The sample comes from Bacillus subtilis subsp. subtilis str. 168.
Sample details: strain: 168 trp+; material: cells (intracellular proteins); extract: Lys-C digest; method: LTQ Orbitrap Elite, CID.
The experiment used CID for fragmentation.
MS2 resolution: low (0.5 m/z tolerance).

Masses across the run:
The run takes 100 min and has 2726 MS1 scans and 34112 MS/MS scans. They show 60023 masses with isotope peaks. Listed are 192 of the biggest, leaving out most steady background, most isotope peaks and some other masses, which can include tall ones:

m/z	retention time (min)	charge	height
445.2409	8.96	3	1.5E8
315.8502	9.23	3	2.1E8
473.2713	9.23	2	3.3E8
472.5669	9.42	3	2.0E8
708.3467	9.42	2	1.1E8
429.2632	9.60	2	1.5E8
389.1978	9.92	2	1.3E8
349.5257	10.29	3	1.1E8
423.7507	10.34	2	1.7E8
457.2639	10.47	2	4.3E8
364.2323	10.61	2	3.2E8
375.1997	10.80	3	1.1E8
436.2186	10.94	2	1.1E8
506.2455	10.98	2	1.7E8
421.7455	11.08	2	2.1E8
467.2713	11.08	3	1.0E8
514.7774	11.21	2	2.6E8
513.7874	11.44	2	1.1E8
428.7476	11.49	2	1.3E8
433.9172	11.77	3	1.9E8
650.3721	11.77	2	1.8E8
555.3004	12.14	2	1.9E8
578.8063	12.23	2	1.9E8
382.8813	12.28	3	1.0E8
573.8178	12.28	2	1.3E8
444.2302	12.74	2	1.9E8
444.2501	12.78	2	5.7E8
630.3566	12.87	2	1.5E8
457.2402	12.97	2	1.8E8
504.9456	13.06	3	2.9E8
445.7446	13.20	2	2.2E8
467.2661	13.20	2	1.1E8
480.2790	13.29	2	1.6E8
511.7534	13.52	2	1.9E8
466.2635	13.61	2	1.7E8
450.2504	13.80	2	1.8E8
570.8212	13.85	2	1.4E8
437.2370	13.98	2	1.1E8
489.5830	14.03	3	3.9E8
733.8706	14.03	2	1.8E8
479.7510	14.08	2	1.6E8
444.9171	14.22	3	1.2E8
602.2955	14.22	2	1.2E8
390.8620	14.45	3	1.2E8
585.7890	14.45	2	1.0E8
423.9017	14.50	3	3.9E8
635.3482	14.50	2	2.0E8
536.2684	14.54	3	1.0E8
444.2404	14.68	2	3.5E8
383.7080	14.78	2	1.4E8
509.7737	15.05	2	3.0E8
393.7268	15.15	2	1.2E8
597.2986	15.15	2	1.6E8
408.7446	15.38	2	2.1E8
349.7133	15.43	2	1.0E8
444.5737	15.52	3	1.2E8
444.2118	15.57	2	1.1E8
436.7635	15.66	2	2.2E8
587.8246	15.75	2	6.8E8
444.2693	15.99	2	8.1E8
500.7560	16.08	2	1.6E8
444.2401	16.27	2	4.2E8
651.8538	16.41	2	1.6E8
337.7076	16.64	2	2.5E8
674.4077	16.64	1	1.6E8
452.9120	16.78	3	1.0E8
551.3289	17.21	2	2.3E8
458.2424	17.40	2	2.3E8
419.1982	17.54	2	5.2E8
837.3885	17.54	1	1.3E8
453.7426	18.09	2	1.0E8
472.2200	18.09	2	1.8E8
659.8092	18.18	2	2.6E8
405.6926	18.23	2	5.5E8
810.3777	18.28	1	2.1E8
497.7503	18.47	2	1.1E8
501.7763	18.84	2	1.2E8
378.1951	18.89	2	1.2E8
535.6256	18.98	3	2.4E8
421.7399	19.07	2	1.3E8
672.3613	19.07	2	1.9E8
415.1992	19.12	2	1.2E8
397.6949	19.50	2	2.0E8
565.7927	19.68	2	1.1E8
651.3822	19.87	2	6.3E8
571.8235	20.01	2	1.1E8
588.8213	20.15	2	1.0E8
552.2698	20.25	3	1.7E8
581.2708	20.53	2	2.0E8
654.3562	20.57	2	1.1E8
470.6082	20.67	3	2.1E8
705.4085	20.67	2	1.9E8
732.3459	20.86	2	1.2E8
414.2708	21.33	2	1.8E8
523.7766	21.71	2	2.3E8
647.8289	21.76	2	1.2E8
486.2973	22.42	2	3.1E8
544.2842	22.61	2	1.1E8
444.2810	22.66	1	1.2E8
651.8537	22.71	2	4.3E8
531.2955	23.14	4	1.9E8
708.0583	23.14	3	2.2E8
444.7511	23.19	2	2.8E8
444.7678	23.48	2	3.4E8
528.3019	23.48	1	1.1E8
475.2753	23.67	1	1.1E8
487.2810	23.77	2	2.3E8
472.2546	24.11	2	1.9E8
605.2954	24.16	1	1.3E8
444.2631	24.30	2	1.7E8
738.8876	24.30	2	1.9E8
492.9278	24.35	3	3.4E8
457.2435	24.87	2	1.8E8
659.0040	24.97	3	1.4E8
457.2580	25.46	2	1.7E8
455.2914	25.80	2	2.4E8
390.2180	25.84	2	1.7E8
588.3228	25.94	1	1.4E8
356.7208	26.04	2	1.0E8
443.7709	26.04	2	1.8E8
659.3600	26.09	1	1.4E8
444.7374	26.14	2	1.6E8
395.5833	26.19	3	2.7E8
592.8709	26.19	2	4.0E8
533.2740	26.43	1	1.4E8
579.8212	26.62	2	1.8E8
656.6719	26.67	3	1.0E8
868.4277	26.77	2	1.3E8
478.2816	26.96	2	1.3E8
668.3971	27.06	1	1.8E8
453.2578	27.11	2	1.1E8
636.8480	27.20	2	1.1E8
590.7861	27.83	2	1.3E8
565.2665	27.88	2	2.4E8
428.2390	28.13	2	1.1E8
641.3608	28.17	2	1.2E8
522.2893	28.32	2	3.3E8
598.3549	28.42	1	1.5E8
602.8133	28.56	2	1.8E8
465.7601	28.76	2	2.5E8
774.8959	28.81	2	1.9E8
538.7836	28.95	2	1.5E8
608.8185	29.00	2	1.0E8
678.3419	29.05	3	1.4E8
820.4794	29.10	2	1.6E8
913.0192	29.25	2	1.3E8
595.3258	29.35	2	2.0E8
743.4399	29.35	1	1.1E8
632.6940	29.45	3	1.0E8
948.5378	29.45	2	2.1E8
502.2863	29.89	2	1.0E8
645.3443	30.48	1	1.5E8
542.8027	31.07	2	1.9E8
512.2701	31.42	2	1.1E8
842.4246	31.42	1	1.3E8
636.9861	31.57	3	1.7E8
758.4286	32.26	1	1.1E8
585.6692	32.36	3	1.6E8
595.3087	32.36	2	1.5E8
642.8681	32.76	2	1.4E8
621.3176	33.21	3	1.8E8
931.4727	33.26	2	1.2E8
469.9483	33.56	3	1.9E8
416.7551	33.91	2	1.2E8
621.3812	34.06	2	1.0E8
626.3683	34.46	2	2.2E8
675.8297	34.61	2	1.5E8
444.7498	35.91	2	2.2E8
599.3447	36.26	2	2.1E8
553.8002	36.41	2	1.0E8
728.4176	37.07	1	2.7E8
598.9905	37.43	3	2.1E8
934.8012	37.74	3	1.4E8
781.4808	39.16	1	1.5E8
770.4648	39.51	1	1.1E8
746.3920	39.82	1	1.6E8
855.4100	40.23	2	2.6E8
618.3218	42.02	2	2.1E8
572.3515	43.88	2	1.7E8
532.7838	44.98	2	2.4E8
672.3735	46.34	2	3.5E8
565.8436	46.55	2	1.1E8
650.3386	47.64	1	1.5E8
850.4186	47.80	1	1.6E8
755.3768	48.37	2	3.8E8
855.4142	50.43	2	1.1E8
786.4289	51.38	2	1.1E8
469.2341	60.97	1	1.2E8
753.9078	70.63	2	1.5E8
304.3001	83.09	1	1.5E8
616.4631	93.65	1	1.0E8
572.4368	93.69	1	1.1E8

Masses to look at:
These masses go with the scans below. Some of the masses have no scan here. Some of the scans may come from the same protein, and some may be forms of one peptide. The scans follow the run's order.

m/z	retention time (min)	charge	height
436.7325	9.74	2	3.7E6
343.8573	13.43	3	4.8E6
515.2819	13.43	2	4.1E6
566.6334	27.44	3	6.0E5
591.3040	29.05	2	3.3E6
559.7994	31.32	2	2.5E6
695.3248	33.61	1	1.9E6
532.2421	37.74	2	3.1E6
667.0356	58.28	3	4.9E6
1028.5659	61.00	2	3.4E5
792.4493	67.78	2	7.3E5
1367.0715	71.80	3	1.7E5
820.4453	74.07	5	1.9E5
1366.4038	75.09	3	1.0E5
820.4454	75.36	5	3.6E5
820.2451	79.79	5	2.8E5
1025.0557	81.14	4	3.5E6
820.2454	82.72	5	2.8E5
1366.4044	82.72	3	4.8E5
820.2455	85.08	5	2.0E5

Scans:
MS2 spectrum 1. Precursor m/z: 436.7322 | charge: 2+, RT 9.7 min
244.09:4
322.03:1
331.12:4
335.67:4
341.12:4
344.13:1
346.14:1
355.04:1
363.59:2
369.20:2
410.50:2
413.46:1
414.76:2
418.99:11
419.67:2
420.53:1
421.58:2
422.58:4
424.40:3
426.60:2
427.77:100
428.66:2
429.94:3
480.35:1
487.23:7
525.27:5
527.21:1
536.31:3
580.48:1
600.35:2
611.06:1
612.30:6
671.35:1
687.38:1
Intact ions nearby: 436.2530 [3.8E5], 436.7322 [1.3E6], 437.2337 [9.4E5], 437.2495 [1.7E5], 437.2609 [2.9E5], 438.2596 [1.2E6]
Peptide call: QGSIRSPQ
Assignment confidence: 0.99
Lower-ranked matches: nothing close
Source protein: Large ribosomal subunit protein uL4 (rplD, P42921)
Peaks accounted for:
* 244.09 = y2
* 331.12 = y3
* 427.77 = prec-H2O++
* 487.23 = y4
* 525.27 = b5-NH3
* 612.30 = b6-NH3

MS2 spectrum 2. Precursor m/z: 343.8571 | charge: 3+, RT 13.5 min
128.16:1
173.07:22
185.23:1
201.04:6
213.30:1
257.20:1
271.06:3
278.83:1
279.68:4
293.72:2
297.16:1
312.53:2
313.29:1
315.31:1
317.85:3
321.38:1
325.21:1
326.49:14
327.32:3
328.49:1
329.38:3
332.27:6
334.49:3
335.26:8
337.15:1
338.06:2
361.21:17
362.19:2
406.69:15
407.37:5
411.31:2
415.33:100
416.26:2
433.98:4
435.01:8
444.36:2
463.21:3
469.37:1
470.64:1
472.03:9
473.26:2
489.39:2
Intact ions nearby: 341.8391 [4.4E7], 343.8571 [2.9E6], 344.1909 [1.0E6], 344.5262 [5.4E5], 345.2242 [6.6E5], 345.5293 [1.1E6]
Peptide call: SIRSPQWR
Assignment confidence: 0.99
Lower-ranked matches: nothing close
Source protein: Large ribosomal subunit protein uL4 (rplD, P42921)
Peaks accounted for:
* 173.07 = a2
* 201.04 = b2
* 293.72 = y4++
* 326.49 = b6-H2O++
* 335.26 = b6++
* 338.06 = prec-H2O+++
* 361.21 = y2
* 362.19 = y2 isotope
* 406.69 = y6-NH3++ or y6-H2O++
* 415.33 = y6++
* 472.03 = y7++
* 489.39 = y3

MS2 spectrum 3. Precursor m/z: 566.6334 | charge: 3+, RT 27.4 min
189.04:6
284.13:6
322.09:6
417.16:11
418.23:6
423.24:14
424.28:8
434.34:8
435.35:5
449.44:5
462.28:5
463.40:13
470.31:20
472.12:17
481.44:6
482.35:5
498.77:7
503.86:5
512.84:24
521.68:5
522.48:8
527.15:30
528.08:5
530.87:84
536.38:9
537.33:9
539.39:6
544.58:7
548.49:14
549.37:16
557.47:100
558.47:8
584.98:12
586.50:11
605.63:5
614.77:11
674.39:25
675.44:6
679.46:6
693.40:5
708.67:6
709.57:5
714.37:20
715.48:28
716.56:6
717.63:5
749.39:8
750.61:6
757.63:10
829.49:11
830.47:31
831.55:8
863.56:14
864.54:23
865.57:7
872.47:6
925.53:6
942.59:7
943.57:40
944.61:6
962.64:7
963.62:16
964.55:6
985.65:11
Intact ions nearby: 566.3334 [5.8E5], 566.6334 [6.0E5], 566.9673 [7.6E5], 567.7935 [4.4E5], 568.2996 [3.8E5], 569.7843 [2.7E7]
Peptide call: SPQWRGGGVVFGPTPR
Assignment confidence: 0.99
Lower-ranked matches: nothing close
Source protein: Large ribosomal subunit protein uL4 (rplD, P42921)
Peaks accounted for:
* 463.40 = b9++
* 470.31 = y4
* 512.84 = b10++
* 522.48 = y11++
* 527.15 = y5
* 528.08 = y5 isotope
* 586.50 = b11++
* 614.77 = b12++
* 674.39 = y6
* 675.44 = y6 isotope
* 693.40 = y13++
* 757.63 = y14++
* 872.47 = y8
* 925.53 = b9

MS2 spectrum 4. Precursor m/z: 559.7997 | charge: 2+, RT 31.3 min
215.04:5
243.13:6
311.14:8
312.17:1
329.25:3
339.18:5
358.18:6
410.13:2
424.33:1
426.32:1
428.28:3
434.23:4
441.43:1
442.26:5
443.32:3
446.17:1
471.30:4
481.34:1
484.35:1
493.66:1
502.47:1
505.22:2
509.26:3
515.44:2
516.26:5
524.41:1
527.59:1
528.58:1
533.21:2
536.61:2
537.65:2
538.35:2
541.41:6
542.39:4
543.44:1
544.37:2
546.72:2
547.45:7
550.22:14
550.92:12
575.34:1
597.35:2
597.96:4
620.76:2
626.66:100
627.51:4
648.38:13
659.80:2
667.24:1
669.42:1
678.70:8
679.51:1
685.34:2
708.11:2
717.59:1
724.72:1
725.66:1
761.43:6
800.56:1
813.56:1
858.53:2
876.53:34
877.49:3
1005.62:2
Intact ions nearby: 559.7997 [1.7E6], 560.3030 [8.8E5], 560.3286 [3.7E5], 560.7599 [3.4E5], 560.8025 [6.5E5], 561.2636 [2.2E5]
Peptide call: LEDLTLDTAK
Assignment confidence: 0.99
Lower-ranked matches: nothing close
Source protein: Large ribosomal subunit protein uL4 (rplD, P42921)
Peaks accounted for:
* 243.13 = b2
* 358.18 = b3
* 434.23 = y4
* 471.30 = b4
* 547.45 = y5
* 550.92 = prec-H2O++
* 648.38 = y6
* 685.34 = b6
* 761.43 = y7
* 876.53 = y8
* 877.49 = y8 isotope
* 1005.62 = y9

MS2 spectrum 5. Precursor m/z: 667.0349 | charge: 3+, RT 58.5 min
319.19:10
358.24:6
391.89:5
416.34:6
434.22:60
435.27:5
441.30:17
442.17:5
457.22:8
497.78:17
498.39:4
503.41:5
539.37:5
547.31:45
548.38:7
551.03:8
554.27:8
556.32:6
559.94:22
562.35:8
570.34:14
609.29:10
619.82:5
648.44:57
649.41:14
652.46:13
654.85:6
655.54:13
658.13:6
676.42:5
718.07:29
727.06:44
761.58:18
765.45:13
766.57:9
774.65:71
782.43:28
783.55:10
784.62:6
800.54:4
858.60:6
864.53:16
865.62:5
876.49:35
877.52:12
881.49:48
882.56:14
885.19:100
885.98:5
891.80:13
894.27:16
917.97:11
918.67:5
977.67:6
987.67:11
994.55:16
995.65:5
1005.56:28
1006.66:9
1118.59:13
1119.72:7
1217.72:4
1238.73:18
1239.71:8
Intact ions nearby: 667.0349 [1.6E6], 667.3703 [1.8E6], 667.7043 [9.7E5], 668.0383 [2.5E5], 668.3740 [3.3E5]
Relative to scan 4, the neutral mass is about 880.50 Da heavier. Shared peaks include scan 4's y4, y5, y6, y7, y8 and y9. Moved by the same mass: scan 4's b3 to 1238.73 (b11 here).
Peptide call: VIDNNIIVLEDLTLDTAK
Assignment confidence: 0.99
Lower-ranked matches: nothing close
Source protein: Large ribosomal subunit protein uL4 (rplD, P42921)
Peaks accounted for:
* 319.19 = y3
* 434.22 = y4
* 435.27 = y4 isotope
* 441.30 = b8++
* 497.78 = b9++
* 503.41 = y9++
* 547.31 = y5
* 548.38 = y5 isotope
* 556.32 = b5
* 559.94 = y10++
* 562.35 = b10++
* 609.29 = y11++
* 619.82 = b11++
* 648.44 = y6
* 649.41 = y6 isotope
* 676.42 = b12++
* 718.07 = b13-H2O++
* 727.06 = b13++
* 761.58 = y7
* 765.45 = b7-NH3
* 766.57 = b7-NH3 isotope
* 774.65 = b14-H2O++
* 782.43 = b7
* 864.53 = b8-NH3
* 865.62 = b8-NH3 isotope
* 876.49 = y8
* 877.52 = y8 isotope
* 881.49 = b8
* 882.56 = b8 isotope
* 885.19 = y16-H2O++
* 891.80 = b16++
* 894.27 = y16++
* 917.97 = b17-H2O++
* 977.67 = b9-NH3
* 994.55 = b9
* 995.65 = b9 isotope
* 1005.56 = y9
* 1006.66 = y9 isotope
* 1118.59 = y10
* 1119.72 = y10 isotope
* 1217.72 = y11
* 1238.73 = b11
* 1239.71 = b11 isotope

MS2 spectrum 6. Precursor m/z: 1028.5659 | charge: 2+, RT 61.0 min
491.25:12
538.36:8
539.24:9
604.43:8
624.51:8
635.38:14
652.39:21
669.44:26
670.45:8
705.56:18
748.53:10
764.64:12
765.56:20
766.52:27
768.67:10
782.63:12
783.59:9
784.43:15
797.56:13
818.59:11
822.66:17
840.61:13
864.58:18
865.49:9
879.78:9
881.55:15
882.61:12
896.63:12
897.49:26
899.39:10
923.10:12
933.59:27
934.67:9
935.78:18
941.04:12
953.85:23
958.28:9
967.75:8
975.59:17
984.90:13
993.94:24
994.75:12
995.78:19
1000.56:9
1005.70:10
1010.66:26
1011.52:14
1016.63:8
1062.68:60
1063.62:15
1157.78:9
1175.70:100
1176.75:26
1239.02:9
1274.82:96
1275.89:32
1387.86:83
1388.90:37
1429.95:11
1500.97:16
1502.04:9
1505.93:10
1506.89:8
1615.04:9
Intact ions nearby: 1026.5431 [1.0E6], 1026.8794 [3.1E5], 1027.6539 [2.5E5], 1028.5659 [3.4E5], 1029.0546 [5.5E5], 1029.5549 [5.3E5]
Relative to scan 5, the neutral mass is about 57.03 Da heavier. Shared peaks include scan 5's b7 and b8. Moved by the same mass: that scan's y4 to 491.25, y5 to 604.43, y6 to 705.56, y7 to 818.59, y8 to 933.59.
Peptide call: VIDNNIIVLEDLTLD[Carbamidomethyl]TAK
Assignment confidence: 0.65
Lower-ranked matches: nothing close
Source protein: Large ribosomal subunit protein uL4 (rplD, P42921), if the peptide is right
Peaks accounted for:
* 491.25 = y4
* 538.36 = b5-H2O
* 604.43 = y5
* 652.39 = b6-NH3
* 669.44 = b6
* 670.45 = b6 isotope
* 705.56 = y6
* 765.56 = b7-NH3
* 782.63 = b7
* 818.59 = y7
* 864.58 = b8-NH3
* 865.49 = b8-NH3 isotope
* 881.55 = b8
* 933.59 = y8
* 934.67 = y8 isotope
* 1062.68 = y9
* 1063.62 = y9 isotope
* 1175.70 = y10
* 1176.75 = y10 isotope
* 1274.82 = y11
* 1275.89 = y11 isotope
* 1387.86 = y12
* 1388.90 = y12 isotope
* 1500.97 = y13
* 1502.04 = y13 isotope
* 1615.04 = y14

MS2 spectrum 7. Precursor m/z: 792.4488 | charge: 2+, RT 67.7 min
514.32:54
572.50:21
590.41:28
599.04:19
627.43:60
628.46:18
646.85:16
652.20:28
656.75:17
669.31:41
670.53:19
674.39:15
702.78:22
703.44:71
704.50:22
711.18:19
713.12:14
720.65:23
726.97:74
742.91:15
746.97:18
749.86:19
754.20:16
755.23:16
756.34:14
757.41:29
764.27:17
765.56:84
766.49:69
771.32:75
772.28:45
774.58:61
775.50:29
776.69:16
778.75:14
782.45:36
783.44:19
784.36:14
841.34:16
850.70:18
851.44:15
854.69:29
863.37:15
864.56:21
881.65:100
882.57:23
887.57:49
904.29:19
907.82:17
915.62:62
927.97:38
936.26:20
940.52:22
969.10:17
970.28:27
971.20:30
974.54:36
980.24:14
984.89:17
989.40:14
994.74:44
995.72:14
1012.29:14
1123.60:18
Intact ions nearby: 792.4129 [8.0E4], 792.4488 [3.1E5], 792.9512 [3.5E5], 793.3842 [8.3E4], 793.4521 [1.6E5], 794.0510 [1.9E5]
Compared with scan 5, the neutral mass is about 415.20 Da lighter. The peaks in common include scan 5's b7, b8 and b9. Moved by the same mass: scan 5's y9 to 590.41 (y5 here), y10 to 703.44 (y6 here).
Peptide call: VIDNNIIVLEDLTL
Assignment confidence: 0.85
Lower-ranked matches: nothing close
Source protein: Large ribosomal subunit protein uL4 (rplD, P42921)
Peaks accounted for:
* 590.41 = y5
* 669.31 = b6
* 703.44 = y6
* 704.50 = y6 isotope
* 782.45 = b7
* 864.56 = b8-NH3
* 881.65 = b8
* 882.57 = b8 isotope
* 915.62 = y8
* 994.74 = b9
* 995.72 = b9 isotope
* 1123.60 = b10

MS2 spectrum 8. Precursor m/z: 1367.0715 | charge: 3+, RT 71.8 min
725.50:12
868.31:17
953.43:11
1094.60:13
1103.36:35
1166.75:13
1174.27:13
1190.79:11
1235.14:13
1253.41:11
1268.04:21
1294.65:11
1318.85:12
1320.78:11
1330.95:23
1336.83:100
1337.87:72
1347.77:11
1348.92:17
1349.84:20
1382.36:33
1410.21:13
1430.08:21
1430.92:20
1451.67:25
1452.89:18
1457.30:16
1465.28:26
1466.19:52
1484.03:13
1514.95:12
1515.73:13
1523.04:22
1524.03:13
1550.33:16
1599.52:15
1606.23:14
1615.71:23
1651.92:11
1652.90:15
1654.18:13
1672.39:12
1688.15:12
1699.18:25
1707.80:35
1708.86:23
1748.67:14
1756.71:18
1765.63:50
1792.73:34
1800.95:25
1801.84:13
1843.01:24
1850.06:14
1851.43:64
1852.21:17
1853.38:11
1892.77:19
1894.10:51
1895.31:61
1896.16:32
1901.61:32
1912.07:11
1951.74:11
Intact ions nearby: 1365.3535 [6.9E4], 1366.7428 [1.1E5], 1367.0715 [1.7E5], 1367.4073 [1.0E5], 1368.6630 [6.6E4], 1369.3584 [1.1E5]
Peptide call: ALIVTADANEAVALSARNIPGVTVVEAN[Deamidated]GINVLDVVNHEK picked at isotope +2
Assignment confidence: 0.45
Lower-ranked matches: nothing close
Source protein: Large ribosomal subunit protein uL4 (rplD, P42921), if the peptide is right
Peaks accounted for:
* 725.50 = y6
* 953.43 = y8
* 1166.75 = y10
* 1174.27 = b24++
* 1294.65 = y24++
* 1318.85 = y12-H2O
* 1336.83 = y12
* 1337.87 = y12 isotope
* 1410.21 = b29++
* 1430.08 = y27++
* 1451.67 = y13
* 1465.28 = y28++
* 1466.19 = b30++
* 1523.04 = y14
* 1524.03 = y14 isotope
* 1550.33 = y30++
* 1651.92 = y15
* 1707.80 = y33++
* 1843.01 = b37++
* 1850.06 = y17
* 1851.43 = y36++
* 1894.10 = b19

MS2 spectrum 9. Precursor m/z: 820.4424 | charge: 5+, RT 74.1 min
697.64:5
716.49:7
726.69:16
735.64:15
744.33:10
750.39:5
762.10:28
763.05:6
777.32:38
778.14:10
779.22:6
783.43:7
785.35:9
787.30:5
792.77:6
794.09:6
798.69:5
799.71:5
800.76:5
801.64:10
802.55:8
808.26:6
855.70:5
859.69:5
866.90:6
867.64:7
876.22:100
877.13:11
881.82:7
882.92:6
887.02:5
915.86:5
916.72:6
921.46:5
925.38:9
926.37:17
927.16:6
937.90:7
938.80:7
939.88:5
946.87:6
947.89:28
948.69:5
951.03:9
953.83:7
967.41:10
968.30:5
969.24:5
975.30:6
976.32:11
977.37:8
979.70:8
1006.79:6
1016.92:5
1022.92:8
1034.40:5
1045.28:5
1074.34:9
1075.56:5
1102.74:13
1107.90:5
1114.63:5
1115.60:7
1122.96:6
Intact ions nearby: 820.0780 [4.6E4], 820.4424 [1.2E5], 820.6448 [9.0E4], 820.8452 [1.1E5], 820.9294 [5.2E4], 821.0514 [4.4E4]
Peptide call: ALIVTADANEAVALSARNIPGVTVVEAN[Deamidated]GINVLDVVNHEK picked at isotope +1
Assignment confidence: 0.25
Lower-ranked matches: ALIVTADANEAVALSARNIPGVTVVEANGINVLDVVN[Deamidated]HEK picked at isotope +1 (confidence 0.05); ALIVTADANEAVALSARN[Deamidated]IPGVTVVEAN[Deamidated]GINVLDVVNHEK (confidence 0.05); ALIVTADAN[Deamidated]EAVALSARNIPGVTVVEAN[Deamidated]GINVLDVVNHEK (confidence 0.05)
Source protein: Large ribosomal subunit protein uL4 (rplD, P42921), if the peptide is right
Peaks accounted for (first sequence):
* 735.64 = y21+++
* 762.10 = y14++
* 876.22 = y16++
* 1074.34 = b22++
* 1102.74 = y21++

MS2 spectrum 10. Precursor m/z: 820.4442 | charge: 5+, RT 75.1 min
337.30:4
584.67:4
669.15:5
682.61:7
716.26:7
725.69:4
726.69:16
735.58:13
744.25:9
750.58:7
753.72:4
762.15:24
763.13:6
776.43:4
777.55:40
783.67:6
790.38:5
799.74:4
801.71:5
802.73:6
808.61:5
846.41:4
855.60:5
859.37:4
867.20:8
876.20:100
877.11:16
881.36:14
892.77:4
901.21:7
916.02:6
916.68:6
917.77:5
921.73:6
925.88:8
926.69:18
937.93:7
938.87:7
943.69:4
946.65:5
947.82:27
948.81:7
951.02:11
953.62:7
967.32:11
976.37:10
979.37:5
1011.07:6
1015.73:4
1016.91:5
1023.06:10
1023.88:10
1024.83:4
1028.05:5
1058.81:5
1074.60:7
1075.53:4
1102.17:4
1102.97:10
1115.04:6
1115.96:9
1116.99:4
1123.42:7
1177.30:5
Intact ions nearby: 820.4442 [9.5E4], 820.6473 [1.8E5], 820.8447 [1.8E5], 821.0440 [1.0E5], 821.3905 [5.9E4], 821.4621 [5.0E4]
Peptide call: ALIVTADANEAVALSARNIPGVTVVEAN[Deamidated]GIN[Deamidated]VLDVVNHEK
Assignment confidence: 0.25
Lower-ranked matches: ALIVTADANEAVALSARNIPGVTVVEANGIN[Deamidated]VLDVVNHEK picked at isotope +1 (confidence 0.10); ALIVTADANEAVALSARN[Deamidated]IPGVTVVEAN[Deamidated]GINVLDVVNHEK (confidence 0.10); ALIVTADANEAVALSARNIPGVTVVEAN[Deamidated]GINVLDVVN[Deamidated]HEK (confidence 0.10)
Source protein: Large ribosomal subunit protein uL4 (rplD, P42921), if the peptide is right
Peaks accounted for (first sequence):
* 876.20 = y16++
* 925.88 = y17++
* 947.82 = b19++
* 953.62 = y8
* 976.37 = y18++
* 1102.97 = y21++

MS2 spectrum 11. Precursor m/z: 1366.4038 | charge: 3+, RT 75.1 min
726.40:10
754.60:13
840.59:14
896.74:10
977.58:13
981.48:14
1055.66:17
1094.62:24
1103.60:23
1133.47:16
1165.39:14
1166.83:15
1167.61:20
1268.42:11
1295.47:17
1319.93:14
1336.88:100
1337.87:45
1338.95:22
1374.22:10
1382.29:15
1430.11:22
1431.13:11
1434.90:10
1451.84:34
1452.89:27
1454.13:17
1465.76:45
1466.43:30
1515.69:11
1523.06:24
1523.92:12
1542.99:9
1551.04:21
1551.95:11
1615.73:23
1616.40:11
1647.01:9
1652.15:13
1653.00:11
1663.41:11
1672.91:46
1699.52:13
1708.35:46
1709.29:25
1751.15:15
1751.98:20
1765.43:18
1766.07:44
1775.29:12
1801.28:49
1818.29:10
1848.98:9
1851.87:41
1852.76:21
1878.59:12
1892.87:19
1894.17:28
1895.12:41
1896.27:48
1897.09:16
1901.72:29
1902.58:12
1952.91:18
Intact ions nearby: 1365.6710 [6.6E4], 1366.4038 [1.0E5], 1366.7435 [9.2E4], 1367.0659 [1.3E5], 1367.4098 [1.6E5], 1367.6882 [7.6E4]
Peptide call: ALIVTADANEAVALSARNIPGVTVVEAN[Deamidated]GINVLDVVNHEK
Assignment confidence: 0.60
Lower-ranked matches: ALIVTADANEAVALSARNIPGVTVVEANGINVLDVVN[Deamidated]HEK (confidence 0.10); ALIVTADANEAVALSARNIPGVTVVEANGIN[Deamidated]VLDVVNHEK (confidence 0.05)
Same sequence; the site is what is uncertain.
Source protein: Large ribosomal subunit protein uL4 (rplD, P42921), if the peptide is right
Peaks accounted for (first sequence):
* 840.59 = y7
* 977.58 = y28+++
* 1165.39 = b24-H2O++
* 1166.83 = y10
* 1336.88 = y12
* 1337.87 = y12 isotope
* 1430.11 = y27++
* 1434.90 = y13-NH3
* 1451.84 = y13
* 1452.89 = y13 isotope
* 1465.76 = y28++
* 1466.43 = b30++
* 1523.06 = y14
* 1523.92 = y14 isotope
* 1652.15 = y15
* 1653.00 = y15 isotope
* 1751.15 = y16
* 1751.98 = y16 isotope
* 1894.17 = b19

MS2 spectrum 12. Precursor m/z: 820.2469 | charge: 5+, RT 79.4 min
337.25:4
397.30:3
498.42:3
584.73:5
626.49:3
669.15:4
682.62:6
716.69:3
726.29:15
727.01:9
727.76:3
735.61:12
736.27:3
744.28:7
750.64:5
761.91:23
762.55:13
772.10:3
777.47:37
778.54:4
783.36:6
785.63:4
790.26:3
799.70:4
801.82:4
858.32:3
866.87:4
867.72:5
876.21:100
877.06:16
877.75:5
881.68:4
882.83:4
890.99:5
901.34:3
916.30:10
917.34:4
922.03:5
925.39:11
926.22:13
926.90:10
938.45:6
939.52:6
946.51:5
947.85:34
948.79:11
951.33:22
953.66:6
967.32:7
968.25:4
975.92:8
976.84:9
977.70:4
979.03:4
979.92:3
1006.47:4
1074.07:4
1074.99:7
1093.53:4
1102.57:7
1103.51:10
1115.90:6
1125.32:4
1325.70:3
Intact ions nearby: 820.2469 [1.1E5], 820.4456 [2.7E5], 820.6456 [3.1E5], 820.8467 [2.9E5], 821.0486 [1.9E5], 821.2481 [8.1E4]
Peptide call: ALIVTADANEAVALSARNIPGVTVVEAN[Deamidated]GINVLDVVNHEK
Assignment confidence: 0.75
Lower-ranked matches: ALIVTADANEAVALSARNIPGVTVVEANGIN[Deamidated]VLDVVNHEK (confidence 0.10)
Source protein: Large ribosomal subunit protein uL4 (rplD, P42921)
Peaks accounted for (first sequence):
* 397.30 = b4
* 498.42 = b5
* 626.49 = y5
* 726.29 = y13++
* 735.61 = y21+++
* 761.91 = y14++
* 876.21 = y16++
* 925.39 = y17++
* 947.85 = b19++
* 1074.07 = b22++
* 1102.57 = y21++

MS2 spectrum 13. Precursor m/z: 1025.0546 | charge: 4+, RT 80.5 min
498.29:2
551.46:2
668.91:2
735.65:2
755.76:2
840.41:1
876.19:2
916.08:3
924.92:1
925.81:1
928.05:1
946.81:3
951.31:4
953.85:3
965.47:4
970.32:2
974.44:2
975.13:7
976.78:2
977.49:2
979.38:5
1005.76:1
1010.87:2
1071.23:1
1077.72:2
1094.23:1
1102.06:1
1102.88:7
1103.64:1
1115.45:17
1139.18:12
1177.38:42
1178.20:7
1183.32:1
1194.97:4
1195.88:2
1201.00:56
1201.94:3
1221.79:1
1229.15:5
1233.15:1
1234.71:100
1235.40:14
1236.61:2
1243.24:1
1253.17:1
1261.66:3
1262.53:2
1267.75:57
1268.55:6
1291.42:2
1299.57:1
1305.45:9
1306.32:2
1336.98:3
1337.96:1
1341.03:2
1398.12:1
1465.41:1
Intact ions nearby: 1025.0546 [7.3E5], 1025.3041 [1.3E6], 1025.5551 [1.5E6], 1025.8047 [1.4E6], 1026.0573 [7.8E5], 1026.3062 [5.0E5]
Peptide call: ALIVTADANEAVALSARNIPGVTVVEANGINVLDVVNHEK picked at isotope +1
Assignment confidence: 0.35
Lower-ranked matches: ALIVTADANEAVALSARNIPGVTVVEAN[Deamidated]GINVLDVVNHEK (confidence 0.30); ALIVTADANEAVALSARN[Deamidated]IPGVTVVEANGINVLDVVNHEK (confidence 0.10); ALIVTADAN[Deamidated]EAVALSARNIPGVTVVEANGINVLDVVNHEK (confidence 0.05)
Source protein: Large ribosomal subunit protein uL4 (rplD, P42921), if the peptide is right
Peaks accounted for (first sequence):
* 1115.45 = b23-H2O++
* 1261.66 = y11-H2O
* 1262.53 = y11-H2O isotope

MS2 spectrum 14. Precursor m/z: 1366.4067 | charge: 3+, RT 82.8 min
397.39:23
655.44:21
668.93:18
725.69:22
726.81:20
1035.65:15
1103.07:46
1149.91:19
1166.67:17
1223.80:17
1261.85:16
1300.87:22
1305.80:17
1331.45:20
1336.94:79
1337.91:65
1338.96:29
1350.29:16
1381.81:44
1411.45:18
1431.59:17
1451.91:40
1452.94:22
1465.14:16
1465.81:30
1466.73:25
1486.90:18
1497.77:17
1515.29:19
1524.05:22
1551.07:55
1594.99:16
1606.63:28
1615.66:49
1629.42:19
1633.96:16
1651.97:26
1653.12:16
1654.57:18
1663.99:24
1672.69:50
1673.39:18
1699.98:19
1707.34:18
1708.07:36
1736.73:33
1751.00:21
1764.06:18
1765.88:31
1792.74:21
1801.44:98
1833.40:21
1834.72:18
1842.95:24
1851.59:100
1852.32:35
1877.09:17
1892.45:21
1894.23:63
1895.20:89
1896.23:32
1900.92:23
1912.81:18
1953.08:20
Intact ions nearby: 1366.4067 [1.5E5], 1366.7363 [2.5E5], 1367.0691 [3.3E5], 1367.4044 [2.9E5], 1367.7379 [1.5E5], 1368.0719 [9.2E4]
Peptide call: ALIVTADANEAVALSARNIPGVTVVEAN[Deamidated]GINVLDVVNHEK
Assignment confidence: 0.80
Lower-ranked matches: nothing close
Source protein: Large ribosomal subunit protein uL4 (rplD, P42921), if the peptide is right
Peaks accounted for:
* 397.39 = b4
* 668.93 = y12++
* 725.69 = y6
* 1035.65 = y9-NH3
* 1103.07 = y21++
* 1166.67 = y10
* 1223.80 = b25++
* 1336.94 = y12
* 1337.91 = y12 isotope
* 1451.91 = y13
* 1452.94 = y13 isotope
* 1515.29 = y29++
* 1629.42 = b33++
* 1633.96 = y15-H2O
* 1651.97 = y15
* 1653.12 = y15 isotope
* 1736.73 = b35++
* 1751.00 = y16
* 1764.06 = b18-NH3
* 1877.09 = b19-NH3
* 1894.23 = b19
* 1895.20 = b19 isotope
* 1900.92 = y37++

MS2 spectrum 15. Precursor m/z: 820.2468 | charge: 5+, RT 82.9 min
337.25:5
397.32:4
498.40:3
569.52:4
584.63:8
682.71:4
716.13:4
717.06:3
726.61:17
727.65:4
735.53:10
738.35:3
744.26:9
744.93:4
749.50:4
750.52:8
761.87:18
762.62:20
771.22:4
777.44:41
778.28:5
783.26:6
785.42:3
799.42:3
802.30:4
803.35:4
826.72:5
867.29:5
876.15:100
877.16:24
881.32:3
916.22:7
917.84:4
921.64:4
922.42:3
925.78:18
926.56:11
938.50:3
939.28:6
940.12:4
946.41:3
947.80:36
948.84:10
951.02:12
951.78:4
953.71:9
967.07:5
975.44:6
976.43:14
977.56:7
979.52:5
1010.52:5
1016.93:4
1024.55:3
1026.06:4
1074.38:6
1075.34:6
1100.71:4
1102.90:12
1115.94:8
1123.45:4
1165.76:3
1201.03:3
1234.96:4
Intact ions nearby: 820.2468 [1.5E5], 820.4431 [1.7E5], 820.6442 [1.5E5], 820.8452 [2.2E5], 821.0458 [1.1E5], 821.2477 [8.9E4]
Peptide call: ALIVTADANEAVALSARNIPGVTVVEAN[Deamidated]GINVLDVVNHEK
Assignment confidence: 0.65
Lower-ranked matches: ALIVTADANEAVALSARNIPGVTVVEANGIN[Deamidated]VLDVVNHEK (confidence 0.10); ALIVTADANEAVALSARNIPGVTVVEANGINVLDVVN[Deamidated]HEK (confidence 0.05); ALIVTADANEAVALSARNIPGVTVVEANGINVLDVVNHEK picked at isotope +1 (confidence 0.05)
Source protein: Large ribosomal subunit protein uL4 (rplD, P42921)
Peaks accounted for (first sequence):
* 397.32 = b4
* 498.40 = b5
* 569.52 = b6
* 726.61 = y13++
* 735.53 = y21+++
* 761.87 = y14++
* 876.15 = y16++
* 925.78 = y17++
* 947.80 = b19++
* 953.71 = y27+++ or y8
* 976.43 = y18++
* 1024.55 = b21++
* 1102.90 = y21++

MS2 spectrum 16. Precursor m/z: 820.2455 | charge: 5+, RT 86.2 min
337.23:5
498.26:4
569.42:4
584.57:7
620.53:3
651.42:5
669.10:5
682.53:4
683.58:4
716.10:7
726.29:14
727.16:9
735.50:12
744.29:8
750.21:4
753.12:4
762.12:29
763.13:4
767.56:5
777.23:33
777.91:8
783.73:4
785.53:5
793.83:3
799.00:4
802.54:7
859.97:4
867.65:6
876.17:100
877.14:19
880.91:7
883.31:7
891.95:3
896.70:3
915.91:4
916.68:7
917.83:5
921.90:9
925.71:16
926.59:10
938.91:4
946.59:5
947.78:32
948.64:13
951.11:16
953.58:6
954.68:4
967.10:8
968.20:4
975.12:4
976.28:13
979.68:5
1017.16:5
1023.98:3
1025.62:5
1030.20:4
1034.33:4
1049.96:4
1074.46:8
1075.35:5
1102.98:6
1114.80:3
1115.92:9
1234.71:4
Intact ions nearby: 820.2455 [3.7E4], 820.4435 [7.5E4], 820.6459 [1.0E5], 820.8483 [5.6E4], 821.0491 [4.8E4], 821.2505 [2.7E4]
Peptide call: ALIVTADANEAVALSARNIPGVTVVEAN[Deamidated]GINVLDVVNHEK
Assignment confidence: 0.65
Lower-ranked matches: ALIVTADANEAVALSARNIPGVTVVEANGIN[Deamidated]VLDVVNHEK (confidence 0.10); ALIVTADANEAVALSARNIPGVTVVEANGINVLDVVN[Deamidated]HEK (confidence 0.10)
Same sequence; the site is what is uncertain.
Source protein: Large ribosomal subunit protein uL4 (rplD, P42921)
Peaks accounted for (first sequence):
* 498.26 = b5
* 569.42 = b6
* 726.29 = y13++
* 735.50 = y21+++
* 762.12 = y14++
* 876.17 = y16++
* 925.71 = y17++
* 947.78 = b19++
* 953.58 = y8
* 954.68 = y8 isotope
* 976.28 = y18++

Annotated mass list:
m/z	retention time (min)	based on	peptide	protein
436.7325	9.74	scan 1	QGSIRSPQ	rplD
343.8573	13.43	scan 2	SIRSPQWR	rplD
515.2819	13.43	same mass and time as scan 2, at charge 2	SIRSPQWR	rplD
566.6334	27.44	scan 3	SPQWRGGGVVFGPTPR	rplD
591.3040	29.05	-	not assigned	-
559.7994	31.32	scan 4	LEDLTLDTAK	rplD
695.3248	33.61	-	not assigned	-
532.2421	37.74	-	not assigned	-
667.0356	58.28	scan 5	VIDNNIIVLEDLTLDTAK	rplD
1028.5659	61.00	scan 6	VIDNNIIVLEDLTLD[Carbamidomethyl]TAK (uncertain)	rplD, if the peptide is right
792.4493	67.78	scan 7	VIDNNIIVLEDLTL	rplD
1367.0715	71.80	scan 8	ALIVTADANEAVALSARNIPGVTVVEAN[Deamidated]GINVLDVVNHEK picked at isotope +2 (only a guess)	rplD, if the peptide is right
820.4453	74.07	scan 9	ALIVTADANEAVALSARNIPGVTVVEAN[Deamidated]GINVLDVVNHEK picked at isotope +1 (only a guess)	rplD, if the peptide is right
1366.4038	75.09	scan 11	ALIVTADANEAVALSARNIPGVTVVEAN[Deamidated]GINVLDVVNHEK (uncertain)	rplD, if the peptide is right
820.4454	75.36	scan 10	ALIVTADANEAVALSARNIPGVTVVEAN[Deamidated]GIN[Deamidated]VLDVVNHEK (only a guess)	rplD, if the peptide is right
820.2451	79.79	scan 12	ALIVTADANEAVALSARNIPGVTVVEAN[Deamidated]GINVLDVVNHEK (uncertain)	rplD
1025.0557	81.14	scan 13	ALIVTADANEAVALSARNIPGVTVVEANGINVLDVVNHEK picked at isotope +1 (only a guess)	rplD, if the peptide is right
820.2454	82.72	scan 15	ALIVTADANEAVALSARNIPGVTVVEAN[Deamidated]GINVLDVVNHEK (modification uncertain)	rplD
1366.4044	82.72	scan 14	ALIVTADANEAVALSARNIPGVTVVEAN[Deamidated]GINVLDVVNHEK (uncertain)	rplD, if the peptide is right
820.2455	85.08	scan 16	ALIVTADANEAVALSARNIPGVTVVEAN[Deamidated]GINVLDVVNHEK (site uncertain)	rplD

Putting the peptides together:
- Scans 1, 2, 3, 4, 5, 7, 12, 15 and 16: 7 peptides of Large ribosomal subunit protein uL4 (rplD, P42921). These scans cover residues 75-95, 118-135 and 152-191 of its 207 residues. Scans 6, 8, 9, 10, 11, 13 and 14 may belong here too.